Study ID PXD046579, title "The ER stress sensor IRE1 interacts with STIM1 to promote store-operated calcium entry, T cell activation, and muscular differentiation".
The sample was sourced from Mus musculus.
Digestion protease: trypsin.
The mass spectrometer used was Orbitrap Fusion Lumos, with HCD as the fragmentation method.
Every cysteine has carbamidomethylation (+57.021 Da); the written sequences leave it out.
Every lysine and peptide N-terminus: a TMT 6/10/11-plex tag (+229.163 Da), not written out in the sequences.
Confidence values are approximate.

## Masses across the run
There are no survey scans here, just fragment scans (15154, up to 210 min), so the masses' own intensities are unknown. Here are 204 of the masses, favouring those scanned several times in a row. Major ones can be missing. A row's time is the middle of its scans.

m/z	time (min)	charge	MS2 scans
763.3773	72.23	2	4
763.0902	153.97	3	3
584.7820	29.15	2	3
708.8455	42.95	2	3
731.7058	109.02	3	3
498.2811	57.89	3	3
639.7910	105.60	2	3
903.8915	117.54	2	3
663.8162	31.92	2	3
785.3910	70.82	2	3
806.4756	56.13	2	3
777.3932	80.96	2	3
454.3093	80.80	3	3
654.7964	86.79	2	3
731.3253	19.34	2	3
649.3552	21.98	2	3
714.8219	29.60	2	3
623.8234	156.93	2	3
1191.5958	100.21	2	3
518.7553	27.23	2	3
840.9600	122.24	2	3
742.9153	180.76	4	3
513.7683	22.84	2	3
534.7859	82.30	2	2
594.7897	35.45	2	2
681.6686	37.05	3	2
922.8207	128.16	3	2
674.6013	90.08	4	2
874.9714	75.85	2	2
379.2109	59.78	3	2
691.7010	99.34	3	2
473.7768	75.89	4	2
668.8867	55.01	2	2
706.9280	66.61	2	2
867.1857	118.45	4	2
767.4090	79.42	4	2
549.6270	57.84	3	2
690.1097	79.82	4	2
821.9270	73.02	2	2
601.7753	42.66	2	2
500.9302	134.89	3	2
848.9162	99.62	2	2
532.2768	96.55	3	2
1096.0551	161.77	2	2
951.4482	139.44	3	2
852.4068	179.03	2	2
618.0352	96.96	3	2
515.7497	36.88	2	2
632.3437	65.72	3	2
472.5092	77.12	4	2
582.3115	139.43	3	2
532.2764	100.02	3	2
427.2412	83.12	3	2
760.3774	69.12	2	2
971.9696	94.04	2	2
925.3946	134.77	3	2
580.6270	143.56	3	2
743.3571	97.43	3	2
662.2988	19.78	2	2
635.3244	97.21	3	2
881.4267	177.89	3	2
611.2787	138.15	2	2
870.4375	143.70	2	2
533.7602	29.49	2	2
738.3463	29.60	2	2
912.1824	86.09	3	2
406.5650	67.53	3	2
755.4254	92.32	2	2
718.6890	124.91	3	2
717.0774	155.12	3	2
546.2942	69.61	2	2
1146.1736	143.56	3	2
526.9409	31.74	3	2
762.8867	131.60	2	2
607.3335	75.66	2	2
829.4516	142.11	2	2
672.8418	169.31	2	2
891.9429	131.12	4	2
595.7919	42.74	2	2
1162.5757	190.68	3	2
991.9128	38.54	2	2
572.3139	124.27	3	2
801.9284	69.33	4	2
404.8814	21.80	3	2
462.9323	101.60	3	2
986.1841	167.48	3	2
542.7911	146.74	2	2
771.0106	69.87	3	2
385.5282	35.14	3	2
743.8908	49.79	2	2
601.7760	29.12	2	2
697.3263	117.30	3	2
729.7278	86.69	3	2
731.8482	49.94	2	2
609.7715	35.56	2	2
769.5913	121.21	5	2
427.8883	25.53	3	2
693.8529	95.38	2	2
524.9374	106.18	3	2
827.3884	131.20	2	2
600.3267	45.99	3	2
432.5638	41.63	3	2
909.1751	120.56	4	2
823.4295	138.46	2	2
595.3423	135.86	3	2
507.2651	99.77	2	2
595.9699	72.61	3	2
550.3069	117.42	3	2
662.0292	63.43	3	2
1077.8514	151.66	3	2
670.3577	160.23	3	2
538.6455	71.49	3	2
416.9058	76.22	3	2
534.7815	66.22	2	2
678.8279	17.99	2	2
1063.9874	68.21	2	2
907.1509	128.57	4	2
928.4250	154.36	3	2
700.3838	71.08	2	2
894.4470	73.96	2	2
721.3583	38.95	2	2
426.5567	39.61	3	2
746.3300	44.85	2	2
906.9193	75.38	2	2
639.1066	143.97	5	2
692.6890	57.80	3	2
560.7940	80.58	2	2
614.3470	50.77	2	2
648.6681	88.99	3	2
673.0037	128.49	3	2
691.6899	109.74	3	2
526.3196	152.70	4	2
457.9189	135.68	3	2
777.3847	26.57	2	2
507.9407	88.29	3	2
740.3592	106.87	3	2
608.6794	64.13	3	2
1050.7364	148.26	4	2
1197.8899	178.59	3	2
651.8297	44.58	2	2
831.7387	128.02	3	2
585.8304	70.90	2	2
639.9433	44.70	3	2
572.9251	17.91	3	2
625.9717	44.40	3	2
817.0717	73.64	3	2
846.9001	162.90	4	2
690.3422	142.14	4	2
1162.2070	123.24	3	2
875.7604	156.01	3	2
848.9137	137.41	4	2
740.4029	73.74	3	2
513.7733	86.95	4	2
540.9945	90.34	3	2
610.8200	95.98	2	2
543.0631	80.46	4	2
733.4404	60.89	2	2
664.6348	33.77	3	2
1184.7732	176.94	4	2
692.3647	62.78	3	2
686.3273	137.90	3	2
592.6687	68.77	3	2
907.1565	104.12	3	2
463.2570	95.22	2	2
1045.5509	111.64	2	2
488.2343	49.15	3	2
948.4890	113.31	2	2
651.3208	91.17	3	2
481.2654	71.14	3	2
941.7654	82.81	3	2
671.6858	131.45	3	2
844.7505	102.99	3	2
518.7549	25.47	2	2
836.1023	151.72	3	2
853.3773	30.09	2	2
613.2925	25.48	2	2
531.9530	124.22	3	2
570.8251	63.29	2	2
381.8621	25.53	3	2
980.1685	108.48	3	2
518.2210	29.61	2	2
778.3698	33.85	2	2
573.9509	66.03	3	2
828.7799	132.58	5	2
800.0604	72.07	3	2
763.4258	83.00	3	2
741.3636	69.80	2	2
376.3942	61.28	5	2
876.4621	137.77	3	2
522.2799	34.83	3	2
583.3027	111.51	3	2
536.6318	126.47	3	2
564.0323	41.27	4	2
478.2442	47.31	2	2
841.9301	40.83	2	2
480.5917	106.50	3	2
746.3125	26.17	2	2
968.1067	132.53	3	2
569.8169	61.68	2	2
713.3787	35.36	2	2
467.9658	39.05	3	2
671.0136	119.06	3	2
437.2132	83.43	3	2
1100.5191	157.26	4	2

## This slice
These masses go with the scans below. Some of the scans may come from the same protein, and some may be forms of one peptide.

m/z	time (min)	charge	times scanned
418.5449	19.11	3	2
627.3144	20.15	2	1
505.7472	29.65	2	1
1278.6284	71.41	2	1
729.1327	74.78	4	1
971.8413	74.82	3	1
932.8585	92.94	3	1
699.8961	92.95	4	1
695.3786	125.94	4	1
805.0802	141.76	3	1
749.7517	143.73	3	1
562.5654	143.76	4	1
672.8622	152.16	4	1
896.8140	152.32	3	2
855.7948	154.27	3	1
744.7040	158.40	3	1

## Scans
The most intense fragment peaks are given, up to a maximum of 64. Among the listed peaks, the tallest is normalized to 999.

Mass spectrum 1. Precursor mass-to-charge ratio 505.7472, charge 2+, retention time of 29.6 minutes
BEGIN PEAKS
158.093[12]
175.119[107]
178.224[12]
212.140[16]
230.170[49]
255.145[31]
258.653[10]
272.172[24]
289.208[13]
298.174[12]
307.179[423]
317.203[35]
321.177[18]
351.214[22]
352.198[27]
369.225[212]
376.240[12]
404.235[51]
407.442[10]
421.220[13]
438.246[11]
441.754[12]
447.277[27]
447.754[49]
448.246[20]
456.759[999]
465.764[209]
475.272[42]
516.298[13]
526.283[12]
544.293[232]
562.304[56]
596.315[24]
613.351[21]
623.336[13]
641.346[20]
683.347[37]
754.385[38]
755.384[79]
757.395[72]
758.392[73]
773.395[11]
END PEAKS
Rank 1: SSAS(+79.97)PPR
Probability: 99%
Annotation:
BEGIN PEAKS
158.093[12] = y(1)-NH3
175.119[107] = y(1)
178.224[12] = ?
212.140[16] = ?
230.170[49] = whole tag
255.145[31] = y(2)-NH3
258.653[10] = ?
272.172[24] = y(2)
289.208[13] = a(1)
298.174[12] = ?
307.179[423] = ?
317.203[35] = b(1)
321.177[18] = ?
351.214[22] = y(3)-H2O
352.198[27] = y(3)-NH3
369.225[212] = y(3)
376.240[12] = a(2)
404.235[51] = b(2)
407.442[10] = ?
421.220[13] = ?
438.246[11] = y(4)-H3PO4
441.754[12] = ?
447.277[27] = a(3)
447.754[49] = ?
448.246[20] = ?
456.759[999] = precursor-H3PO4^2+
465.764[209] = ?
475.272[42] = b(3)
516.298[13] = ?
526.283[12] = ?
544.293[232] = b(4)-H3PO4
562.304[56] = ?
596.315[24] = y(6)-H3PO4
613.351[21] = ?
623.336[13] = ?
641.346[20] = b(5)-H3PO4
683.347[37] = ?
754.385[38] = ?
755.384[79] = ?
757.395[72] = ?
758.392[73] = ?
773.395[11] = ?
END PEAKS

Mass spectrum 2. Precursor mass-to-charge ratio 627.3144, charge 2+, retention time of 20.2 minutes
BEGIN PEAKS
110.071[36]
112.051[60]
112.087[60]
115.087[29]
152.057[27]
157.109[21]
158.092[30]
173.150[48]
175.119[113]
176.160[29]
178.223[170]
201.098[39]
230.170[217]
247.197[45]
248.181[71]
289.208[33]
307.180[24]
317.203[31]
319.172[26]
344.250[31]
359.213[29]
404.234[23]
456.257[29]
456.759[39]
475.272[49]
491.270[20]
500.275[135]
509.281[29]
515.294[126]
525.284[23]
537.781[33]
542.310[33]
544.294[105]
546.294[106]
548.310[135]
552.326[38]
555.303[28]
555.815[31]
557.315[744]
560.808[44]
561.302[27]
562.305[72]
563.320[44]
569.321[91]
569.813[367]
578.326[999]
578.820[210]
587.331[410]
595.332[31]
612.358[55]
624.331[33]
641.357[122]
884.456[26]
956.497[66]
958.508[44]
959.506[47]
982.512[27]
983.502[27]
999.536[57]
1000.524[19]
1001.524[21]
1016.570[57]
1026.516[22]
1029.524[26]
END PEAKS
Relative to scan 1, this peptide measures about 243.13 Da heavier. Recurring here: scan 1's b(1), b(2), b(3) and y(1). Moved by the same mass: that scan's y(3) to 612.358 (y(5) here).
Rank 1: SSAS(+79.97)PPRSR
Probability: 50%
Close rivals: SSASPPRS(+79.97)R (confidence 40%); SASS(+79.97)PSPRR (confidence 5%)
Annotation (top candidate):
BEGIN PEAKS
110.071[36] = ?
112.051[60] = ?
112.087[60] = imm. R-NH3
115.087[29] = ?
152.057[27] = ?
157.109[21] = y(1)-H2O
158.092[30] = y(1)-NH3
173.150[48] = ?
175.119[113] = y(1)
176.160[29] = ?
178.223[170] = ?
201.098[39] = ?
230.170[217] = whole tag
247.197[45] = ?
248.181[71] = ?
289.208[33] = a(1)
307.180[24] = ?
317.203[31] = b(1)
319.172[26] = ?
344.250[31] = ?
359.213[29] = ?
404.234[23] = b(2)
456.257[29] = ?
456.759[39] = ?
475.272[49] = b(3)
491.270[20] = b(8)-H3PO4^2+
500.275[135] = ?
509.281[29] = ?
515.294[126] = ?
525.284[23] = ?
537.781[33] = ?
542.310[33] = ?
544.294[105] = b(4)-H3PO4
546.294[106] = ?
548.310[135] = ?
552.326[38] = ?
555.303[28] = ?
555.815[31] = ?
557.315[744] = ?
560.808[44] = ?
561.302[27] = ?
562.305[72] = ?
563.320[44] = ?
569.321[91] = ?
569.813[367] = ?
578.326[999] = precursor-H3PO4^2+
578.820[210] = ?
587.331[410] = ?
595.332[31] = y(5)-NH3
612.358[55] = y(5)
624.331[33] = ?
641.357[122] = ?
884.456[26] = ?
956.497[66] = ?
958.508[44] = ?
959.506[47] = ?
982.512[27] = ?
983.502[27] = ?
999.536[57] = ?
1000.524[19] = ?
1001.524[21] = ?
1016.570[57] = ?
1026.516[22] = ?
1029.524[26] = ?
END PEAKS

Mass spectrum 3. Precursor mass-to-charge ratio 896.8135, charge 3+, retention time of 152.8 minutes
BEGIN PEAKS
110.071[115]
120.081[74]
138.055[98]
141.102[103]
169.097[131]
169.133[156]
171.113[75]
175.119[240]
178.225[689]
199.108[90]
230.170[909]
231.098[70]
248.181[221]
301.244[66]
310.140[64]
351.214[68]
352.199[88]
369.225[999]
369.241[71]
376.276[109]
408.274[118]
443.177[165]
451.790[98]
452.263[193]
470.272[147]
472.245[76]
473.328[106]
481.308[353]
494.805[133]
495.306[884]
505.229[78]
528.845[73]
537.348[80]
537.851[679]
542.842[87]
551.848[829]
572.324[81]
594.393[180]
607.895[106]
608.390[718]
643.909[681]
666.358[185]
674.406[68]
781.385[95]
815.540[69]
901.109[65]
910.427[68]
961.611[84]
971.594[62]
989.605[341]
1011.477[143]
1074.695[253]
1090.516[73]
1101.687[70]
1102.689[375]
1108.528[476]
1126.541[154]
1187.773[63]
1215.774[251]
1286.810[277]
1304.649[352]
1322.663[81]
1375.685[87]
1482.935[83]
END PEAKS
Rank 1: VKESSIIAPVPTEDVDT(+79.97)PPR
Probability: 99%
Annotation:
BEGIN PEAKS
110.071[115] = ?
120.081[74] = ?
138.055[98] = ?
141.102[103] = internal AP-CO
169.097[131] = internal AP
169.133[156] = ?
171.113[75] = internal PT-CO
175.119[240] = y(1)
178.225[689] = ?
199.108[90] = internal PT
230.170[909] = whole tag
231.098[70] = internal TE
248.181[221] = ?
301.244[66] = a(1)
310.140[64] = ?
351.214[68] = y(3)-H2O
352.199[88] = y(3)-NH3
369.225[999] = y(3)
369.241[71] = ?
376.276[109] = ?
408.274[118] = b(3)^2+
443.177[165] = internal PTED
451.790[98] = b(4)^2+
452.263[193] = y(4)-H3PO4
470.272[147] = ?
472.245[76] = ?
473.328[106] = ?
481.308[353] = ?
494.805[133] = ?
495.306[884] = b(5)^2+
505.229[78] = ?
528.845[73] = ?
537.348[80] = ?
537.851[679] = ?
542.842[87] = b(6)-H2O^2+
551.848[829] = b(6)^2+
572.324[81] = ?
594.393[180] = ?
607.895[106] = ?
608.390[718] = b(7)^2+
643.909[681] = b(8)^2+
666.358[185] = y(6)-H3PO4
674.406[68] = ?
781.385[95] = y(7)-H3PO4
815.540[69] = b(3)
901.109[65] = ?
910.427[68] = y(8)-H3PO4
961.611[84] = a(5)
971.594[62] = b(5)-H2O
989.605[341] = b(5)
1011.477[143] = y(9)-H3PO4
1074.695[253] = a(6)
1090.516[73] = ?
1101.687[70] = ?
1102.689[375] = b(6)
1108.528[476] = y(10)-H3PO4
1126.541[154] = ?
1187.773[63] = a(7)
1215.774[251] = b(7)
1286.810[277] = b(8)
1304.649[352] = y(12)-H3PO4
1322.663[81] = ?
1375.685[87] = y(13)-H3PO4
1482.935[83] = b(10)
END PEAKS

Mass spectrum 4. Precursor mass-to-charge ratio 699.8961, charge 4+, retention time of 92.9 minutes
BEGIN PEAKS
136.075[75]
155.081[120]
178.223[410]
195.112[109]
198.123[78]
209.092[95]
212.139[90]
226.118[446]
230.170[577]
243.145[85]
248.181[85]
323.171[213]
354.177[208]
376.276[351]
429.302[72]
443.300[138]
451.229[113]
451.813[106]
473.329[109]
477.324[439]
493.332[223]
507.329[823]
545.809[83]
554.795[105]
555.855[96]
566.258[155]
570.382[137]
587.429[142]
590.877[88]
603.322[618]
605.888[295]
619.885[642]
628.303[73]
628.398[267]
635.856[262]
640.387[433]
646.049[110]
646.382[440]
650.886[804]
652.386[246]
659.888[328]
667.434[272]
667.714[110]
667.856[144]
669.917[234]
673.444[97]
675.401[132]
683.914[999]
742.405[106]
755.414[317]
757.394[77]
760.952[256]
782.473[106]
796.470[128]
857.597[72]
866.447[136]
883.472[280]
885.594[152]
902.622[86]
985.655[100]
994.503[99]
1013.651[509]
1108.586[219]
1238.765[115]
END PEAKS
Rank 1: KIGQQPQQPGAPPQQDYTK
Probability: 99%
Annotation:
BEGIN PEAKS
136.075[75] = imm. Y
155.081[120] = internal PG
178.223[410] = ?
195.112[109] = internal PP
198.123[78] = internal QP-CO
209.092[95] = ?
212.139[90] = ?
226.118[446] = internal QP
230.170[577] = whole tag
243.145[85] = ?
248.181[85] = ?
323.171[213] = internal PPQ
354.177[208] = internal QQP
376.276[351] = y(1)
429.302[72] = ?
443.300[138] = b(4)^2+
451.229[113] = internal PQQP
451.813[106] = ?
473.329[109] = ?
477.324[439] = y(2)
493.332[223] = ?
507.329[823] = b(5)^2+
545.809[83] = ?
554.795[105] = y(7)^2+
555.855[96] = b(6)^2+
566.258[155] = internal PPQQD
570.382[137] = ?
587.429[142] = b(1)
590.877[88] = ?
603.322[618] = y(8)^2+
605.888[295] = ?
619.885[642] = b(7)^2+
628.303[73] = ?
628.398[267] = ?
635.856[262] = ?
640.387[433] = y(3)
646.049[110] = ?
646.382[440] = ?
650.886[804] = ?
652.386[246] = ?
659.888[328] = ?
667.434[272] = ?
667.714[110] = ?
667.856[144] = ?
669.917[234] = ?
673.444[97] = ?
675.401[132] = b(8)-NH3^2+
683.914[999] = b(8)^2+
742.405[106] = ?
755.414[317] = y(4)
757.394[77] = ?
760.952[256] = b(10)^2+
782.473[106] = ?
796.470[128] = b(11)^2+
857.597[72] = a(4)
866.447[136] = y(5)-NH3
883.472[280] = y(5)
885.594[152] = b(4)
902.622[86] = ?
985.655[100] = a(5)
994.503[99] = y(6)-NH3
1013.651[509] = b(5)
1108.586[219] = y(7)
1238.765[115] = b(7)
END PEAKS

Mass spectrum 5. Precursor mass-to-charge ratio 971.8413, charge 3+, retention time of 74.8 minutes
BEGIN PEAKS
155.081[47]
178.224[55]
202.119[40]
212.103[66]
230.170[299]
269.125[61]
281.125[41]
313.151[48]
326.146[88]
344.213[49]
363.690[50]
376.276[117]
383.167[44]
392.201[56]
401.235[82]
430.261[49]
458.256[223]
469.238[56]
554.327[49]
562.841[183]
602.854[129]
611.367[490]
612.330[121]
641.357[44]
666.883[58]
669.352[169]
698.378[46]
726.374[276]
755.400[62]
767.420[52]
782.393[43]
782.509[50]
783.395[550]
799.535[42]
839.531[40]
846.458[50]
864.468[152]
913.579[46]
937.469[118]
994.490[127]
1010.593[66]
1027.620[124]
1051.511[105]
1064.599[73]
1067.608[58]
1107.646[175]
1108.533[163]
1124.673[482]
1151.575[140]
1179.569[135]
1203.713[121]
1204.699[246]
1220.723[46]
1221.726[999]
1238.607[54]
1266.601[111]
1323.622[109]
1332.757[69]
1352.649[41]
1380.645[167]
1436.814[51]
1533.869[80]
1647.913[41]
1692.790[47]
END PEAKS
Rank 1: GGGGPGGGGPGGGGASGGPSQPPGGGGPGIRK
Probability: 99%
Annotation:
BEGIN PEAKS
155.081[47] = internal GP
178.224[55] = ?
202.119[40] = ?
212.103[66] = internal GGP
230.170[299] = whole tag
269.125[61] = internal GGGP
281.125[41] = ?
313.151[48] = internal PSQ
326.146[88] = internal PGGGG
344.213[49] = b(2)
363.690[50] = ?
376.276[117] = y(1)
383.167[44] = ?
392.201[56] = ?
401.235[82] = b(3)
430.261[49] = a(4)
458.256[223] = b(4)
469.238[56] = ?
554.327[49] = y(10)-NH3^2+
562.841[183] = y(10)^2+
602.854[129] = y(11)-NH3^2+
611.367[490] = y(11)^2+
612.330[121] = b(6)
641.357[44] = a(7)
666.883[58] = y(12)-NH3^2+
669.352[169] = b(7)
698.378[46] = a(8)
726.374[276] = b(8)
755.400[62] = a(9)
767.420[52] = ?
782.393[43] = ?
782.509[50] = y(5)-NH3
783.395[550] = b(9)
799.535[42] = y(5)
839.531[40] = y(6)-NH3
846.458[50] = ?
864.468[152] = ?
913.579[46] = y(7)
937.469[118] = b(11)
994.490[127] = b(12)
1010.593[66] = y(9)-NH3
1027.620[124] = y(9)
1051.511[105] = b(13)
1064.599[73] = ?
1067.608[58] = ?
1107.646[175] = y(10)-NH3
1108.533[163] = b(14)
1124.673[482] = y(10)
1151.575[140] = a(15)
1179.569[135] = b(15)
1203.713[121] = ?
1204.699[246] = y(11)-NH3
1220.723[46] = ?
1221.726[999] = y(11)
1238.607[54] = a(16)
1266.601[111] = b(16)
1323.622[109] = b(17)
1332.757[69] = y(12)-NH3
1352.649[41] = a(18)
1380.645[167] = b(18)
1436.814[51] = y(13)
1533.869[80] = y(14)
1647.913[41] = y(16)
1692.790[47] = b(21)
END PEAKS

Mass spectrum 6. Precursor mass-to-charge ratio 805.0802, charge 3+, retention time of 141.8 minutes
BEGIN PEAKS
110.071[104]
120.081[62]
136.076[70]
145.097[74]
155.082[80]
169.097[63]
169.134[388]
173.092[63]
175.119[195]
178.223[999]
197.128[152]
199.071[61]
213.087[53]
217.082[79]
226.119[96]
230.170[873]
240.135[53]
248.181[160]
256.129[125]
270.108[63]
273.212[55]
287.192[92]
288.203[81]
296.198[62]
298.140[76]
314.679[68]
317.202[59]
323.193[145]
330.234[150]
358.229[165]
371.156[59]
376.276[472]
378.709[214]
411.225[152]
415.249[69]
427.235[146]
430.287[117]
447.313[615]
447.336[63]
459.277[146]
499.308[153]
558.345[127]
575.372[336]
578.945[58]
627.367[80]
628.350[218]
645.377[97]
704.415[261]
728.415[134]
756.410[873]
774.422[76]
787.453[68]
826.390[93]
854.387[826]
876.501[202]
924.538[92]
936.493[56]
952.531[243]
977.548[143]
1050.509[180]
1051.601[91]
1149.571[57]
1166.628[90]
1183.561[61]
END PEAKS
Rank 1: SLS(+79.97)EQPVVDTATATEQAK
Probability: 99%
Annotation:
BEGIN PEAKS
110.071[104] = ?
120.081[62] = ?
136.076[70] = ?
145.097[74] = internal TA-CO
155.082[80] = internal TA-H2O
169.097[63] = ?
169.134[388] = internal PV-CO
173.092[63] = internal TA
175.119[195] = ?
178.223[999] = ?
197.128[152] = internal PV
199.071[61] = internal DT-H2O
213.087[53] = ?
217.082[79] = internal DT
226.119[96] = internal QP
230.170[873] = whole tag
240.135[53] = ?
248.181[160] = ?
256.129[125] = ?
270.108[63] = ?
273.212[55] = ?
287.192[92] = ?
288.203[81] = ?
296.198[62] = internal PVV
298.140[76] = ?
314.679[68] = ?
317.202[59] = b(1)
323.193[145] = ?
330.234[150] = ?
358.229[165] = ?
371.156[59] = ?
376.276[472] = y(1)
378.709[214] = ?
411.225[152] = internal PVVD
415.249[69] = ?
427.235[146] = ?
430.287[117] = b(2)
447.313[615] = y(2)
447.336[63] = ?
459.277[146] = ?
499.308[153] = b(3)-H3PO4
558.345[127] = y(3)-NH3
575.372[336] = y(3)
578.945[58] = ?
627.367[80] = ?
628.350[218] = b(4)-H3PO4
645.377[97] = ?
704.415[261] = y(4)
728.415[134] = ?
756.410[873] = b(5)-H3PO4
774.422[76] = ?
787.453[68] = y(5)-H2O
826.390[93] = a(5)
854.387[826] = b(5)
876.501[202] = y(6)
924.538[92] = ?
936.493[56] = ?
952.531[243] = b(7)-H3PO4
977.548[143] = y(7)
1050.509[180] = b(7)
1051.601[91] = b(8)-H3PO4
1149.571[57] = b(8)
1166.628[90] = b(9)-H3PO4
1183.561[61] = ?
END PEAKS

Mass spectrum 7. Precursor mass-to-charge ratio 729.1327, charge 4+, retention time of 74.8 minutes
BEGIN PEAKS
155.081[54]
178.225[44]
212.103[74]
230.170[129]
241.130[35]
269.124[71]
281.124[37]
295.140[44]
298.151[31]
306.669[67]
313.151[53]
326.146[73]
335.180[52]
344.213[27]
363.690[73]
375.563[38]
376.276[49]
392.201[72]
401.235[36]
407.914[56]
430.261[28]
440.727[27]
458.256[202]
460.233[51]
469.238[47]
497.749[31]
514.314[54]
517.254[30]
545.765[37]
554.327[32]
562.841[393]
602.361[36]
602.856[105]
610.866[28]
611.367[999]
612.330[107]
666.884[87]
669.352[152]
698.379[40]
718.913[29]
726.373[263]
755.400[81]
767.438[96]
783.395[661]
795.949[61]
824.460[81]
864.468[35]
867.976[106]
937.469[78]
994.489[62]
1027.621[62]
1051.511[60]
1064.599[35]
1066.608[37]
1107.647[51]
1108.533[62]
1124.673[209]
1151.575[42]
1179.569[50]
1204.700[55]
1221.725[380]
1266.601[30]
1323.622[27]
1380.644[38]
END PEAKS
The same neutral mass as scan 5, in a different charge state and at about the same time. Recurring here: that scan's b(17), b(18), y(1), y(9), y(10), y(10)^2+, y(11) and y(11)^2+.
Rank 1: GGGGPGGGGPGGGGASGGPSQPPGGGGPGIRK
Probability: 99%
Annotation:
BEGIN PEAKS
155.081[54] = internal GP
178.225[44] = ?
212.103[74] = internal GGP
230.170[129] = whole tag
241.130[35] = ?
269.124[71] = internal GGGP
281.124[37] = ?
295.140[44] = internal PSQ-H2O
298.151[31] = ?
306.669[67] = ?
313.151[53] = internal PSQ
326.146[73] = internal PGGGG
335.180[52] = ?
344.213[27] = b(2)
363.690[73] = ?
375.563[38] = y(10)^3+
376.276[49] = y(1)
392.201[72] = ?
401.235[36] = b(3)
407.914[56] = y(11)^3+
430.261[28] = a(4)
440.727[27] = ?
458.256[202] = b(4)
460.233[51] = ?
469.238[47] = ?
497.749[31] = ?
514.314[54] = y(9)^2+
517.254[30] = ?
545.765[37] = ?
554.327[32] = y(10)-NH3^2+
562.841[393] = y(10)^2+
602.361[36] = ?
602.856[105] = y(11)-NH3^2+
610.866[28] = ?
611.367[999] = y(11)^2+
612.330[107] = b(6)
666.884[87] = y(12)-NH3^2+
669.352[152] = b(7)
698.379[40] = a(8)
718.913[29] = y(13)^2+
726.373[263] = b(8)
755.400[81] = a(9)
767.438[96] = y(14)^2+
783.395[661] = b(9)
795.949[61] = y(15)^2+
824.460[81] = y(16)^2+
864.468[35] = ?
867.976[106] = y(17)^2+
937.469[78] = b(11)
994.489[62] = b(12)
1027.621[62] = y(9)
1051.511[60] = b(13)
1064.599[35] = ?
1066.608[37] = ?
1107.647[51] = y(10)-NH3
1108.533[62] = b(14)
1124.673[209] = y(10)
1151.575[42] = a(15)
1179.569[50] = b(15)
1204.700[55] = y(11)-NH3
1221.725[380] = y(11)
1266.601[30] = b(16)
1323.622[27] = b(17)
1380.644[38] = b(18)
END PEAKS

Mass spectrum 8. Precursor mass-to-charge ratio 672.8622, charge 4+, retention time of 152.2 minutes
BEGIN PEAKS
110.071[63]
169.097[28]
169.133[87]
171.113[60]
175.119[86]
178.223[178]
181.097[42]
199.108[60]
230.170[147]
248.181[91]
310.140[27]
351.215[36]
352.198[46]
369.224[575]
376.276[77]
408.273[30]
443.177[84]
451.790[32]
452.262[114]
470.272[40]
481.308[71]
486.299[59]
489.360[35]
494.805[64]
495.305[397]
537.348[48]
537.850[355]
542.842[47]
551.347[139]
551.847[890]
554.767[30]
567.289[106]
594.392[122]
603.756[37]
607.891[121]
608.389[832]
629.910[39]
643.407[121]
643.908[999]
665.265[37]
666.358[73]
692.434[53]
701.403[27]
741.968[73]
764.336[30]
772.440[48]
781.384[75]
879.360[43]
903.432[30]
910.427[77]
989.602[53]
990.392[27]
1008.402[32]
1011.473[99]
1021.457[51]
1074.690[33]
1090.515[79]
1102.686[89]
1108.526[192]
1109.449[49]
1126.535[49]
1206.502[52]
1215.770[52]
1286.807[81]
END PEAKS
Same neutral mass as scan 3, in a different charge state. Shared peaks include scan 3's b(6), b(6)^2+, b(7), b(7)^2+, b(8), b(8)^2+, y(1) and y(3).
Rank 1: VKESSIIAPVPTEDVDT(+79.97)PPR
Probability: 99%
Annotation:
BEGIN PEAKS
110.071[63] = ?
169.097[28] = internal AP
169.133[87] = ?
171.113[60] = internal PT-CO
175.119[86] = y(1)
178.223[178] = ?
181.097[42] = internal PT-H2O
199.108[60] = internal PT
230.170[147] = whole tag
248.181[91] = ?
310.140[27] = ?
351.215[36] = y(3)-H2O
352.198[46] = y(3)-NH3
369.224[575] = y(3)
376.276[77] = ?
408.273[30] = b(3)^2+
443.177[84] = internal PTED
451.790[32] = b(4)^2+
452.262[114] = y(4)-H3PO4
470.272[40] = ?
481.308[71] = ?
486.299[59] = b(5)-H2O^2+
489.360[35] = ?
494.805[64] = ?
495.305[397] = b(5)^2+
537.348[48] = ?
537.850[355] = ?
542.842[47] = b(6)-H2O^2+
551.347[139] = ?
551.847[890] = b(6)^2+
554.767[30] = y(10)-H3PO4^2+
567.289[106] = y(5)-H3PO4
594.392[122] = ?
603.756[37] = y(10)^2+
607.891[121] = ?
608.389[832] = b(7)^2+
629.910[39] = ?
643.407[121] = ?
643.908[999] = b(8)^2+
665.265[37] = y(5)
666.358[73] = y(6)-H3PO4
692.434[53] = b(9)^2+
701.403[27] = ?
741.968[73] = b(10)^2+
764.336[30] = y(6)
772.440[48] = ?
781.384[75] = y(7)-H3PO4
879.360[43] = y(7)
903.432[30] = ?
910.427[77] = y(8)-H3PO4
989.602[53] = b(5)
990.392[27] = y(8)-H2O
1008.402[32] = y(8)
1011.473[99] = y(9)-H3PO4
1021.457[51] = ?
1074.690[33] = a(6)
1090.515[79] = ?
1102.686[89] = b(6)
1108.526[192] = y(10)-H3PO4
1109.449[49] = y(9)
1126.535[49] = ?
1206.502[52] = y(10)
1215.770[52] = b(7)
1286.807[81] = b(8)
END PEAKS

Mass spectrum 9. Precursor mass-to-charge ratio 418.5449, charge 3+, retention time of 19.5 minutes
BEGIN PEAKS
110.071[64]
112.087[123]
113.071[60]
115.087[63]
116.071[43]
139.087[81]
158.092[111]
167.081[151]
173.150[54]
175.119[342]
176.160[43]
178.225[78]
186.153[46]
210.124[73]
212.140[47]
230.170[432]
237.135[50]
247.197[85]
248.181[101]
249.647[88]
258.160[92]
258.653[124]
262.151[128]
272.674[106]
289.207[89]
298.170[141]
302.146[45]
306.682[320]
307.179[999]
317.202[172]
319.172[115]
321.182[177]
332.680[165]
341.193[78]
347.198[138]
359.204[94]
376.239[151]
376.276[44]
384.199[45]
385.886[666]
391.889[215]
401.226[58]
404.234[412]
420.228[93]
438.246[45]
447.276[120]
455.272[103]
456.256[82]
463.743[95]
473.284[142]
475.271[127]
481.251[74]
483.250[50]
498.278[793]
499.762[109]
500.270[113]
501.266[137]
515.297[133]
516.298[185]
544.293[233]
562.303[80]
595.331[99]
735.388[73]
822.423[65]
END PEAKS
Compared with scan 1, this peptide measures about 243.13 Da heavier. The peaks in common include scan 1's b(1), b(2), b(3) and y(1).
Rank 1: SSAS(+79.97)PPRSR
Probability: 99%
Annotation:
BEGIN PEAKS
110.071[64] = ?
112.087[123] = imm. R-NH3
113.071[60] = ?
115.087[63] = ?
116.071[43] = ?
139.087[81] = ?
158.092[111] = y(1)-NH3
167.081[151] = ?
173.150[54] = ?
175.119[342] = y(1)
176.160[43] = ?
178.225[78] = ?
186.153[46] = ?
210.124[73] = ?
212.140[47] = ?
230.170[432] = whole tag
237.135[50] = ?
247.197[85] = ?
248.181[101] = ?
249.647[88] = ?
258.160[92] = y(4)^2+
258.653[124] = ?
262.151[128] = y(2)
272.674[106] = ?
289.207[89] = a(1)
298.170[141] = y(5)-NH3^2+
302.146[45] = ?
306.682[320] = y(5)^2+
307.179[999] = ?
317.202[172] = b(1)
319.172[115] = ?
321.182[177] = ?
332.680[165] = ?
341.193[78] = y(6)-H3PO4^2+
347.198[138] = ?
359.204[94] = ?
376.239[151] = a(2)
376.276[44] = ?
384.199[45] = ?
385.886[666] = precursor-H3PO4^3+
391.889[215] = ?
401.226[58] = y(3)-NH3
404.234[412] = b(2)
420.228[93] = y(8)-H3PO4^2+
438.246[45] = internal PPRS
447.276[120] = a(3)
455.272[103] = ?
456.256[82] = ?
463.743[95] = ?
473.284[142] = ?
475.271[127] = b(3)
481.251[74] = ?
483.250[50] = ?
498.278[793] = y(4)-NH3
499.762[109] = ?
500.270[113] = ?
501.266[137] = ?
515.297[133] = ?
516.298[185] = ?
544.293[233] = b(4)-H3PO4
562.303[80] = ?
595.331[99] = y(5)-NH3
735.388[73] = ?
822.423[65] = ?
END PEAKS

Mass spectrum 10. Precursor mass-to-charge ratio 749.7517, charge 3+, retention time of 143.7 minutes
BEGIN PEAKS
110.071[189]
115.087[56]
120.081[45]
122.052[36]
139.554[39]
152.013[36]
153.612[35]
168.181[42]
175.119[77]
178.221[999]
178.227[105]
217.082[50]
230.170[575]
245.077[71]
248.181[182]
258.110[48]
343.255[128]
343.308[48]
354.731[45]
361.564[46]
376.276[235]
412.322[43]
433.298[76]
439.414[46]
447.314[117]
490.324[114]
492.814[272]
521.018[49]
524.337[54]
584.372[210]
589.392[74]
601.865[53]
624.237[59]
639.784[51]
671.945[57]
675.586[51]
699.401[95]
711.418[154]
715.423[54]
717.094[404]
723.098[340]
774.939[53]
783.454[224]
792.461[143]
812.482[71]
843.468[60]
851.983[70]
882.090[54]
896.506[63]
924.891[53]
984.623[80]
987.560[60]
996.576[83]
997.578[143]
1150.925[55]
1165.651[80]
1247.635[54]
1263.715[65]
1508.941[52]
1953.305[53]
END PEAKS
Rank 1: LFVIRGS(+79.97)PQQIDHAK
Probability: 99%
Annotation:
BEGIN PEAKS
110.071[189] = imm. H
115.087[56] = ?
120.081[45] = imm. F
122.052[36] = ?
139.554[39] = ?
152.013[36] = ?
153.612[35] = ?
168.181[42] = ?
175.119[77] = ?
178.221[999] = ?
178.227[105] = ?
217.082[50] = ?
230.170[575] = whole tag
245.077[71] = ?
248.181[182] = ?
258.110[48] = ?
343.255[128] = b(1)
343.308[48] = ?
354.731[45] = ?
361.564[46] = ?
376.276[235] = y(1)
412.322[43] = ?
433.298[76] = ?
439.414[46] = ?
447.314[117] = y(2)
490.324[114] = b(2)
492.814[272] = b(7)-H3PO4^2+
521.018[49] = ?
524.337[54] = ?
584.372[210] = y(3)
589.392[74] = b(3)
601.865[53] = ?
624.237[59] = ?
639.784[51] = ?
671.945[57] = ?
675.586[51] = ?
699.401[95] = y(4)
711.418[154] = ?
715.423[54] = ?
717.094[404] = precursor-H3PO4^3+
723.098[340] = ?
774.939[53] = ?
783.454[224] = b(12)-H3PO4^2+
792.461[143] = ?
812.482[71] = y(5)
843.468[60] = ?
851.983[70] = b(13)-H3PO4^2+
882.090[54] = ?
896.506[63] = ?
924.891[53] = ?
984.623[80] = b(7)-H3PO4
987.560[60] = ?
996.576[83] = ?
997.578[143] = ?
1150.925[55] = ?
1165.651[80] = y(8)
1247.635[54] = ?
1263.715[65] = ?
1508.941[52] = ?
1953.305[53] = ?
END PEAKS

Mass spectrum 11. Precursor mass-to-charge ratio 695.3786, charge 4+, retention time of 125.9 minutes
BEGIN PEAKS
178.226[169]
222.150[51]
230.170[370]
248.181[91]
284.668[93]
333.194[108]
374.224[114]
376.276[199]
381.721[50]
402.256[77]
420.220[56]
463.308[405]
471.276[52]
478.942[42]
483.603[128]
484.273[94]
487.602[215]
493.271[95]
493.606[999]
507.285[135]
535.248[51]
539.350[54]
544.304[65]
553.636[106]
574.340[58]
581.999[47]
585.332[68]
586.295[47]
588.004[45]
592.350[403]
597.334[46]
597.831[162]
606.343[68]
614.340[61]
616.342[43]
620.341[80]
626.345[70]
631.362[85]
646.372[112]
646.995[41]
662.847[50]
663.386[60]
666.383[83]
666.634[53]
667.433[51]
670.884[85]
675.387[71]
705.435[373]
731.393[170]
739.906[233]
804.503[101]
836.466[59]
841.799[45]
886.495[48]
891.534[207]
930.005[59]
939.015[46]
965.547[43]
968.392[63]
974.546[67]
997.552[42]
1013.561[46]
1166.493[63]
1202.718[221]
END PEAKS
Rank 1: GRLPNNSSRPST(+79.97)PTISVLESK
Probability: 50%
Close rivals: GRLPNNSSRPS(+79.97)TPTISVLESK (confidence 20%); GRLPNNS(+79.97)SRPSTPTISVLESK (confidence 10%); GRLPNNSS(+79.97)RPSTPTISVLESK (confidence 5%)
Annotation (top candidate):
BEGIN PEAKS
178.226[169] = ?
222.150[51] = b(2)^2+
230.170[370] = whole tag
248.181[91] = ?
284.668[93] = ?
333.194[108] = ?
374.224[114] = ?
376.276[199] = y(1)
381.721[50] = ?
402.256[77] = ?
420.220[56] = ?
463.308[405] = y(2)
471.276[52] = ?
478.942[42] = ?
483.603[128] = ?
484.273[94] = ?
487.602[215] = ?
493.271[95] = ?
493.606[999] = ?
507.285[135] = ?
535.248[51] = ?
539.350[54] = b(3)-NH3
544.304[65] = ?
553.636[106] = ?
574.340[58] = y(3)-H2O
581.999[47] = ?
585.332[68] = ?
586.295[47] = ?
588.004[45] = ?
592.350[403] = y(3)
597.334[46] = b(9)-H2O^2+
597.831[162] = b(9)-NH3^2+
606.343[68] = b(9)^2+
614.340[61] = ?
616.342[43] = ?
620.341[80] = ?
626.345[70] = ?
631.362[85] = ?
646.372[112] = ?
646.995[41] = ?
662.847[50] = ?
663.386[60] = ?
666.383[83] = ?
666.634[53] = ?
667.433[51] = ?
670.884[85] = precursor-H3PO4^4+
675.387[71] = ?
705.435[373] = y(4)
731.393[170] = ?
739.906[233] = b(12)-H3PO4^2+
804.503[101] = y(5)
836.466[59] = ?
841.799[45] = ?
886.495[48] = ?
891.534[207] = y(6)
930.005[59] = ?
939.015[46] = b(16)-H3PO4^2+
965.547[43] = ?
968.392[63] = ?
974.546[67] = ?
997.552[42] = ?
1013.561[46] = ?
1166.493[63] = ?
1202.718[221] = y(9)
END PEAKS

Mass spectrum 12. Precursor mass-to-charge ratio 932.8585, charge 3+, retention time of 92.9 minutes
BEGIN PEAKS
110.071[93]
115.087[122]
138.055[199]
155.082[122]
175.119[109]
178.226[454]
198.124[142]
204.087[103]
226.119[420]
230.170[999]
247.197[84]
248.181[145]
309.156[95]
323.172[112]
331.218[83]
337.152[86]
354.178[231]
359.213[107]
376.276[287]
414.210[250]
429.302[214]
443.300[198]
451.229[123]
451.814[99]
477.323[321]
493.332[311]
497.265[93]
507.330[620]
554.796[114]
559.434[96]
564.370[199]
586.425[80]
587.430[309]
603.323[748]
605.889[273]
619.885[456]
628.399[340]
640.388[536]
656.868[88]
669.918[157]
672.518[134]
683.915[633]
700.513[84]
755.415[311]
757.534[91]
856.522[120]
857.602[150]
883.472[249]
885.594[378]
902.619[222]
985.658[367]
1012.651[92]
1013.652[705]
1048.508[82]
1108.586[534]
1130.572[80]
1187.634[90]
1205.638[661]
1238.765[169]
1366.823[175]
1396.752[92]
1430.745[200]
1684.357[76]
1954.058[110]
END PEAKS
The same neutral mass as scan 4, at another charge and at about the same time. Recurring here: scan 4's y(1), y(2), y(3), y(4), y(5), y(7), y(7)^2+ and y(8)^2+.
Rank 1: KIGQQPQQPGAPPQQDYTK
Probability: 99%
Annotation:
BEGIN PEAKS
110.071[93] = ?
115.087[122] = ?
138.055[199] = ?
155.082[122] = internal PG
175.119[109] = ?
178.226[454] = ?
198.124[142] = internal QP-CO
204.087[103] = ?
226.119[420] = internal QP
230.170[999] = whole tag
247.197[84] = ?
248.181[145] = ?
309.156[95] = ?
323.172[112] = internal PPQ
331.218[83] = ?
337.152[86] = ?
354.178[231] = internal QQP
359.213[107] = ?
376.276[287] = y(1)
414.210[250] = ?
429.302[214] = ?
443.300[198] = b(4)^2+
451.229[123] = internal PQQP
451.814[99] = ?
477.323[321] = y(2)
493.332[311] = ?
497.265[93] = y(6)-H2O^2+
507.330[620] = b(5)^2+
554.796[114] = y(7)^2+
559.434[96] = a(1)
564.370[199] = ?
586.425[80] = ?
587.430[309] = b(1)
603.323[748] = y(8)^2+
605.889[273] = ?
619.885[456] = b(7)^2+
628.399[340] = ?
640.388[536] = y(3)
656.868[88] = ?
669.918[157] = ?
672.518[134] = a(2)
683.915[633] = b(8)^2+
700.513[84] = b(2)
755.415[311] = y(4)
757.534[91] = b(3)
856.522[120] = ?
857.602[150] = a(4)
883.472[249] = y(5)
885.594[378] = b(4)
902.619[222] = ?
985.658[367] = a(5)
1012.651[92] = ?
1013.652[705] = b(5)
1048.508[82] = ?
1108.586[534] = y(7)
1130.572[80] = ?
1187.634[90] = y(8)-H2O
1205.638[661] = y(8)
1238.765[169] = b(7)
1366.823[175] = b(8)
1396.752[92] = ?
1430.745[200] = y(11)
1684.357[76] = ?
1954.058[110] = ?
END PEAKS

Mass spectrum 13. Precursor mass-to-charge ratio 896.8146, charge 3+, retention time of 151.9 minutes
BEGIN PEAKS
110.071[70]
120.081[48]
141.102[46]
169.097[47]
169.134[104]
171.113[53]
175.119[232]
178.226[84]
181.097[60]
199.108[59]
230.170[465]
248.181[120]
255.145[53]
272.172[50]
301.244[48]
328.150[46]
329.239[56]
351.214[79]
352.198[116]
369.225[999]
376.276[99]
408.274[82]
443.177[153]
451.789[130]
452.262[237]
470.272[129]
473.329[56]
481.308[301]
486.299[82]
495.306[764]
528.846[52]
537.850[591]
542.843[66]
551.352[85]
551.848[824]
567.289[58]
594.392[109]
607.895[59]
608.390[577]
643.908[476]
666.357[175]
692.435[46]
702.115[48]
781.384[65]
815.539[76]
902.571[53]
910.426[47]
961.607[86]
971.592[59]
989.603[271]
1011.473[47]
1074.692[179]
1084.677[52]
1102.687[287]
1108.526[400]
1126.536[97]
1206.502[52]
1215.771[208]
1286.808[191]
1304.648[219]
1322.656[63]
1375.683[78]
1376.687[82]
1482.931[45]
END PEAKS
The same neutral mass as scan 8, in a different charge state and at about the same time. Recurring here: that scan's b(7), b(7)^2+, b(8), b(8)^2+, b(9)^2+, y(1), y(3) and y(10).
Rank 1: VKESSIIAPVPTEDVDT(+79.97)PPR
Probability: 99%
Annotation:
BEGIN PEAKS
110.071[70] = ?
120.081[48] = ?
141.102[46] = internal AP-CO
169.097[47] = internal AP
169.134[104] = ?
171.113[53] = internal PT-CO
175.119[232] = y(1)
178.226[84] = ?
181.097[60] = internal PT-H2O
199.108[59] = internal PT
230.170[465] = whole tag
248.181[120] = ?
255.145[53] = y(2)-NH3
272.172[50] = y(2)
301.244[48] = a(1)
328.150[46] = internal PTE
329.239[56] = b(1)
351.214[79] = y(3)-H2O
352.198[116] = y(3)-NH3
369.225[999] = y(3)
376.276[99] = ?
408.274[82] = b(3)^2+
443.177[153] = internal PTED
451.789[130] = b(4)^2+
452.262[237] = y(4)-H3PO4
470.272[129] = ?
473.329[56] = ?
481.308[301] = ?
486.299[82] = b(5)-H2O^2+
495.306[764] = b(5)^2+
528.846[52] = ?
537.850[591] = ?
542.843[66] = b(6)-H2O^2+
551.352[85] = ?
551.848[824] = b(6)^2+
567.289[58] = y(5)-H3PO4
594.392[109] = ?
607.895[59] = ?
608.390[577] = b(7)^2+
643.908[476] = b(8)^2+
666.357[175] = y(6)-H3PO4
692.435[46] = b(9)^2+
702.115[48] = ?
781.384[65] = y(7)-H3PO4
815.539[76] = b(3)
902.571[53] = b(4)
910.426[47] = y(8)-H3PO4
961.607[86] = a(5)
971.592[59] = b(5)-H2O
989.603[271] = b(5)
1011.473[47] = y(9)-H3PO4
1074.692[179] = a(6)
1084.677[52] = b(6)-H2O
1102.687[287] = b(6)
1108.526[400] = y(10)-H3PO4
1126.536[97] = ?
1206.502[52] = y(10)
1215.771[208] = b(7)
1286.808[191] = b(8)
1304.648[219] = y(12)-H3PO4
1322.656[63] = ?
1375.683[78] = y(13)-H3PO4
1376.687[82] = y(13)-H3PO4 13C
1482.931[45] = b(10)
END PEAKS

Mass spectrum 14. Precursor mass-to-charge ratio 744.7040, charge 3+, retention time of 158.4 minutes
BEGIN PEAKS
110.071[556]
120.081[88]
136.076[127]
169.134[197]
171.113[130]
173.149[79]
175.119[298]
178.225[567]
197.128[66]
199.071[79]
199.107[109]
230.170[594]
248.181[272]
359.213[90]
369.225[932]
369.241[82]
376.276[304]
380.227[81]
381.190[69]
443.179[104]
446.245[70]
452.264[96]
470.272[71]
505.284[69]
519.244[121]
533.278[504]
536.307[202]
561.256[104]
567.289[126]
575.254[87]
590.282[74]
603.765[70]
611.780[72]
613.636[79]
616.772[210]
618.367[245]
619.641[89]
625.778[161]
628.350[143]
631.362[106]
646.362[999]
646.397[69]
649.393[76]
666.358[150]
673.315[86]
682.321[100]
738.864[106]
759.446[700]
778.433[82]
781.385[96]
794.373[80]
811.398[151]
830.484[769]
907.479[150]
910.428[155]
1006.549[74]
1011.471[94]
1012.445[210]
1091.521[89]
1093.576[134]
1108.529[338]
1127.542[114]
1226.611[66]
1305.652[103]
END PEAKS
Against scan 3, this peptide measures about 456.33 Da lighter. Recurring here: scan 3's y(1) and y(3). Moved by the same mass: that scan's b(3) to 359.213 (b(1) here), b(5) to 533.278 (b(3) here), b(6) to 646.362 (b(4) here), b(7) to 759.446 (b(5) here), b(8) to 830.484 (b(6) here).
Rank 1: ESSIIAPVPTEDVDT(+79.97)PPR
Probability: 99%
Annotation:
BEGIN PEAKS
110.071[556] = ?
120.081[88] = ?
136.076[127] = ?
169.134[197] = internal PV-CO
171.113[130] = internal PT-CO
173.149[79] = ?
175.119[298] = y(1)
178.225[567] = ?
197.128[66] = internal PV
199.071[79] = ?
199.107[109] = internal PT
230.170[594] = whole tag
248.181[272] = ?
359.213[90] = b(1)
369.225[932] = y(3)
369.241[82] = ?
376.276[304] = ?
380.227[81] = ?
381.190[69] = ?
443.179[104] = internal PTED
446.245[70] = b(2)
452.264[96] = y(4)-H3PO4
470.272[71] = ?
505.284[69] = a(3)
519.244[121] = ?
533.278[504] = b(3)
536.307[202] = ?
561.256[104] = ?
567.289[126] = y(5)-H3PO4
575.254[87] = ?
590.282[74] = ?
603.765[70] = ?
611.780[72] = ?
613.636[79] = ?
616.772[210] = ?
618.367[245] = a(4)
619.641[89] = ?
625.778[161] = ?
628.350[143] = b(4)-H2O
631.362[106] = ?
646.362[999] = b(4)
646.397[69] = ?
649.393[76] = ?
666.358[150] = y(6)-H3PO4
673.315[86] = ?
682.321[100] = ?
738.864[106] = ?
759.446[700] = b(5)
778.433[82] = ?
781.385[96] = y(7)-H3PO4
794.373[80] = ?
811.398[151] = ?
830.484[769] = b(6)
907.479[150] = ?
910.428[155] = y(8)-H3PO4
1006.549[74] = ?
1011.471[94] = y(9)-H3PO4
1012.445[210] = ?
1091.521[89] = ?
1093.576[134] = ?
1108.529[338] = y(10)-H3PO4
1127.542[114] = ?
1226.611[66] = ?
1305.652[103] = ?
END PEAKS

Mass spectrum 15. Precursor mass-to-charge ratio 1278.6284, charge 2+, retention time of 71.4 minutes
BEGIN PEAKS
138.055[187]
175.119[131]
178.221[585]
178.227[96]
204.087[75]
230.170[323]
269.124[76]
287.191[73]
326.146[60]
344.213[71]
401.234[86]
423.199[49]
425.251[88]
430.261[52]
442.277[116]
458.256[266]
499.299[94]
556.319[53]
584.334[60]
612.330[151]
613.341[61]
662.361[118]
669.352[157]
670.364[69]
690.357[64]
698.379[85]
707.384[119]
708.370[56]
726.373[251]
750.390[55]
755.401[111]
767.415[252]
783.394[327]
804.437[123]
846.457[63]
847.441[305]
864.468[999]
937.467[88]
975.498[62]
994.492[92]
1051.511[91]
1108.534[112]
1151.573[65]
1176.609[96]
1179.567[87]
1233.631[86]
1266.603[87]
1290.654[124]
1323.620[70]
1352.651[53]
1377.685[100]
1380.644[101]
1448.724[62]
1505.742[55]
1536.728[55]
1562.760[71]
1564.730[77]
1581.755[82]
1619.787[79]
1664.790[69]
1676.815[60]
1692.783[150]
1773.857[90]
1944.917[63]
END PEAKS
Compared with scan 7, this peptide measures about 357.26 Da lighter. Recurring here: that scan's b(11), b(12), b(13), b(14), b(15), b(16), b(17) and b(18). Shifted by that mass: scan 7's y(9) to 670.364 (y(8) here), y(10) to 767.415 (y(9) here), y(11) to 864.468 (y(10) here).
Rank 1: GGGGPGGGGPGGGGASGGPSQPPGGGGPGIR
Probability: 99%
Annotation:
BEGIN PEAKS
138.055[187] = ?
175.119[131] = y(1)
178.221[585] = ?
178.227[96] = ?
204.087[75] = ?
230.170[323] = whole tag
269.124[76] = internal GGGP
287.191[73] = b(1)
326.146[60] = internal PGGGG
344.213[71] = b(2)
401.234[86] = b(3)
423.199[49] = internal PGGGGP
425.251[88] = y(4)-NH3
430.261[52] = a(4)
442.277[116] = y(4)
458.256[266] = b(4)
499.299[94] = y(5)
556.319[53] = y(6)
584.334[60] = a(6)
612.330[151] = b(6)
613.341[61] = y(7)
662.361[118] = ?
669.352[157] = b(7)
670.364[69] = y(8)
690.357[64] = ?
698.379[85] = a(8)
707.384[119] = ?
708.370[56] = ?
726.373[251] = b(8)
750.390[55] = y(9)-NH3
755.401[111] = a(9)
767.415[252] = y(9)
783.394[327] = b(9)
804.437[123] = ?
846.457[63] = ?
847.441[305] = y(10)-NH3
864.468[999] = y(10)
937.467[88] = b(11)
975.498[62] = y(11)-NH3
994.492[92] = b(12)
1051.511[91] = b(13)
1108.534[112] = b(14)
1151.573[65] = a(15)
1176.609[96] = y(13)
1179.567[87] = b(15)
1233.631[86] = y(14)
1266.603[87] = b(16)
1290.654[124] = y(15)
1323.620[70] = b(17)
1352.651[53] = a(18)
1377.685[100] = y(16)
1380.644[101] = b(18)
1448.724[62] = y(17)
1505.742[55] = y(18)
1536.728[55] = a(20)
1562.760[71] = y(19)
1564.730[77] = b(20)
1581.755[82] = ?
1619.787[79] = y(20)
1664.790[69] = a(21)
1676.815[60] = y(21)
1692.783[150] = b(21)
1773.857[90] = y(22)
1944.917[63] = y(25)
END PEAKS

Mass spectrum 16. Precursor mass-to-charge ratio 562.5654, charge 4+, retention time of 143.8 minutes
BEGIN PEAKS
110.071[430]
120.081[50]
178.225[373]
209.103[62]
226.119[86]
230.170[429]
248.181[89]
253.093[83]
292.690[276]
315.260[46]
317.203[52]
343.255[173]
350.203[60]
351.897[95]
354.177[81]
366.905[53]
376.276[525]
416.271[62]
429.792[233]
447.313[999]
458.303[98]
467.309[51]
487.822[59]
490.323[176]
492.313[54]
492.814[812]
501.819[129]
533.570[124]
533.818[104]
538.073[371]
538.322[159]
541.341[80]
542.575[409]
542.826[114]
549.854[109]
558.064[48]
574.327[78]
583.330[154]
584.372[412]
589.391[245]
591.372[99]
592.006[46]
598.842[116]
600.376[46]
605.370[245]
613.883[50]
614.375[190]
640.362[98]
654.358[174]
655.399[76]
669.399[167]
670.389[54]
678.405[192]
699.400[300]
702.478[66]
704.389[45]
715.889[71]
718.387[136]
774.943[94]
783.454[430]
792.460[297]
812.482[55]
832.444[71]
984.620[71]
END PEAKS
The same neutral mass as scan 10, at another charge and at about the same time. The peaks in common include scan 10's b(1), b(2), b(3), y(1), y(2), y(3), y(4) and y(5).
Rank 1: LFVIRGS(+79.97)PQQIDHAK
Probability: 99%
Annotation:
BEGIN PEAKS
110.071[430] = imm. H
120.081[50] = imm. F
178.225[373] = ?
209.103[62] = internal HA
226.119[86] = internal PQ
230.170[429] = whole tag
248.181[89] = ?
253.093[83] = internal DH
292.690[276] = y(3)^2+
315.260[46] = a(1)
317.203[52] = ?
343.255[173] = b(1)
350.203[60] = y(4)^2+
351.897[95] = ?
354.177[81] = internal PQQ
366.905[53] = ?
376.276[525] = y(1)
416.271[62] = ?
429.792[233] = b(5)^2+
447.313[999] = y(2)
458.303[98] = b(6)^2+
467.309[51] = ?
487.822[59] = ?
490.323[176] = b(2)
492.313[54] = ?
492.814[812] = b(7)-H3PO4^2+
501.819[129] = ?
533.570[124] = ?
533.818[104] = ?
538.073[371] = precursor-H3PO4^4+
538.322[159] = precursor-H3PO4^4+ 13C
541.341[80] = b(8)-H3PO4^2+
542.575[409] = ?
542.826[114] = ?
549.854[109] = ?
558.064[48] = precursor-H2O^4+
574.327[78] = y(8)-H2O^2+
583.330[154] = y(8)^2+
584.372[412] = y(3)
589.391[245] = b(3)
591.372[99] = ?
592.006[46] = ?
598.842[116] = ?
600.376[46] = ?
605.370[245] = b(9)-H3PO4^2+
613.883[50] = ?
614.375[190] = ?
640.362[98] = ?
654.358[174] = b(9)^2+
655.399[76] = ?
669.399[167] = b(10)-H3PO4^2+
670.389[54] = ?
678.405[192] = ?
699.400[300] = y(4)
702.478[66] = b(4)
704.389[45] = ?
715.889[71] = ?
718.387[136] = b(10)^2+
774.943[94] = ?
783.454[430] = b(12)-H3PO4^2+
792.460[297] = ?
812.482[55] = y(5)
832.444[71] = b(12)^2+
984.620[71] = b(7)-H3PO4
END PEAKS

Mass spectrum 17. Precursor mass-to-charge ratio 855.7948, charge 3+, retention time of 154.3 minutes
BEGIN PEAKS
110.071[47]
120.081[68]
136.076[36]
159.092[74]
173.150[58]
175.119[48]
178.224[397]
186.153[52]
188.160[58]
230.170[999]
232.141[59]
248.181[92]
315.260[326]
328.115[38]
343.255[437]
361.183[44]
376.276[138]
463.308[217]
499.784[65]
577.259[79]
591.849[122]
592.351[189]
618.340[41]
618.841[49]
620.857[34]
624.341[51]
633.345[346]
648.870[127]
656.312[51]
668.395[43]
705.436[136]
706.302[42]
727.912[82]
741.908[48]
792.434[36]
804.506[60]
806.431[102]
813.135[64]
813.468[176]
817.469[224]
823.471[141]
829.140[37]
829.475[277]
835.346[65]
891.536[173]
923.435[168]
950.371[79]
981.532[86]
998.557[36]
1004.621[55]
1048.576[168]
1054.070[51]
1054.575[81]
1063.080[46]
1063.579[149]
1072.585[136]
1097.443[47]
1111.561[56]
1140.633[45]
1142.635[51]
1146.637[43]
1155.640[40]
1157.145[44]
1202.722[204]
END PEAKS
Rank 1: LPNNSSRPST(+79.97)PTISVLESK
Probability: 75%
Close rivals: LPNNSSRPS(+79.97)TPTISVLESK (confidence 25%)
Annotation (top candidate):
BEGIN PEAKS
110.071[47] = ?
120.081[68] = ?
136.076[36] = ?
159.092[74] = ?
173.150[58] = ?
175.119[48] = ?
178.224[397] = ?
186.153[52] = ?
188.160[58] = ?
230.170[999] = whole tag
232.141[59] = ?
248.181[92] = ?
315.260[326] = a(1)
328.115[38] = ?
343.255[437] = b(1)
361.183[44] = ?
376.276[138] = y(1)
463.308[217] = y(2)
499.784[65] = b(7)^2+
577.259[79] = ?
591.849[122] = ?
592.351[189] = y(3)
618.340[41] = ?
618.841[49] = ?
620.857[34] = ?
624.341[51] = ?
633.345[346] = b(10)-H3PO4^2+
648.870[127] = ?
656.312[51] = internal PNNSSR
668.395[43] = b(4)
705.436[136] = y(4)
706.302[42] = ?
727.912[82] = ?
741.908[48] = ?
792.434[36] = ?
804.506[60] = y(5)
806.431[102] = ?
813.135[64] = ?
813.468[176] = y(13)-H3PO4^2+
817.469[224] = ?
823.471[141] = ?
829.140[37] = ?
829.475[277] = ?
835.346[65] = ?
891.536[173] = y(6)
923.435[168] = ?
950.371[79] = ?
981.532[86] = b(7)-NH3
998.557[36] = b(7)
1004.621[55] = y(7)
1048.576[168] = ?
1054.070[51] = ?
1054.575[81] = ?
1063.080[46] = y(18)-H3PO4^2+
1063.579[149] = ?
1072.585[136] = ?
1097.443[47] = ?
1111.561[56] = ?
1140.633[45] = ?
1142.635[51] = ?
1146.637[43] = ?
1155.640[40] = ?
1157.145[44] = ?
1202.722[204] = y(9)
END PEAKS

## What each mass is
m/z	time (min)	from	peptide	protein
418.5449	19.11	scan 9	SSAS(+79.97)PPRSR	Nelfe
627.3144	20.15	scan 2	SSAS(+79.97)PPRSR (site uncertain)	Nelfe
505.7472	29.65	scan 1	SSAS(+79.97)PPR	Nelfe
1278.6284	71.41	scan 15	GGGGPGGGGPGGGGASGGPSQPPGGGGPGIR	Khsrp
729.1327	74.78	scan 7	GGGGPGGGGPGGGGASGGPSQPPGGGGPGIRK	Khsrp
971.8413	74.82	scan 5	GGGGPGGGGPGGGGASGGPSQPPGGGGPGIRK	Khsrp
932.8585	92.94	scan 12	KIGQQPQQPGAPPQQDYTK	Khsrp
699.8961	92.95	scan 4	KIGQQPQQPGAPPQQDYTK	Khsrp
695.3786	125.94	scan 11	GRLPNNSSRPST(+79.97)PTISVLESK (site uncertain)	Ezh2
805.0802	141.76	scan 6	SLS(+79.97)EQPVVDTATATEQAK	Nelfe
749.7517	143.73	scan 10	LFVIRGS(+79.97)PQQIDHAK	Khsrp
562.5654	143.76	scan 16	LFVIRGS(+79.97)PQQIDHAK	Khsrp
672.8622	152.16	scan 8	VKESSIIAPVPTEDVDT(+79.97)PPR	Ezh2
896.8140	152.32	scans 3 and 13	VKESSIIAPVPTEDVDT(+79.97)PPR	Ezh2
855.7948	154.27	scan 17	LPNNSSRPST(+79.97)PTISVLESK (site uncertain)	Ezh2
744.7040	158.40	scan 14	ESSIIAPVPTEDVDT(+79.97)PPR	Ezh2

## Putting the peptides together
- Scans 1, 2, 6 and 9: 3 peptides of Negative elongation factor E (Nelfe, P19426). These scans cover residues 49-66 and 178-186 of its 375 residues.
- Scans 3, 8, 11, 13, 14 and 17: 4 peptides of Histone-lysine N-methyltransferase EZH2 (Ezh2, Q61188). These scans cover residues 356-376 and 471-490 of its 746 residues.
- Scans 4, 5, 7, 10, 12, 15 and 16: 4 peptides of Far upstream element-binding protein 2 (Khsrp, Q3U0V1). These scans cover residues 41-72, 475-489 and 629-647 of its 748 residues.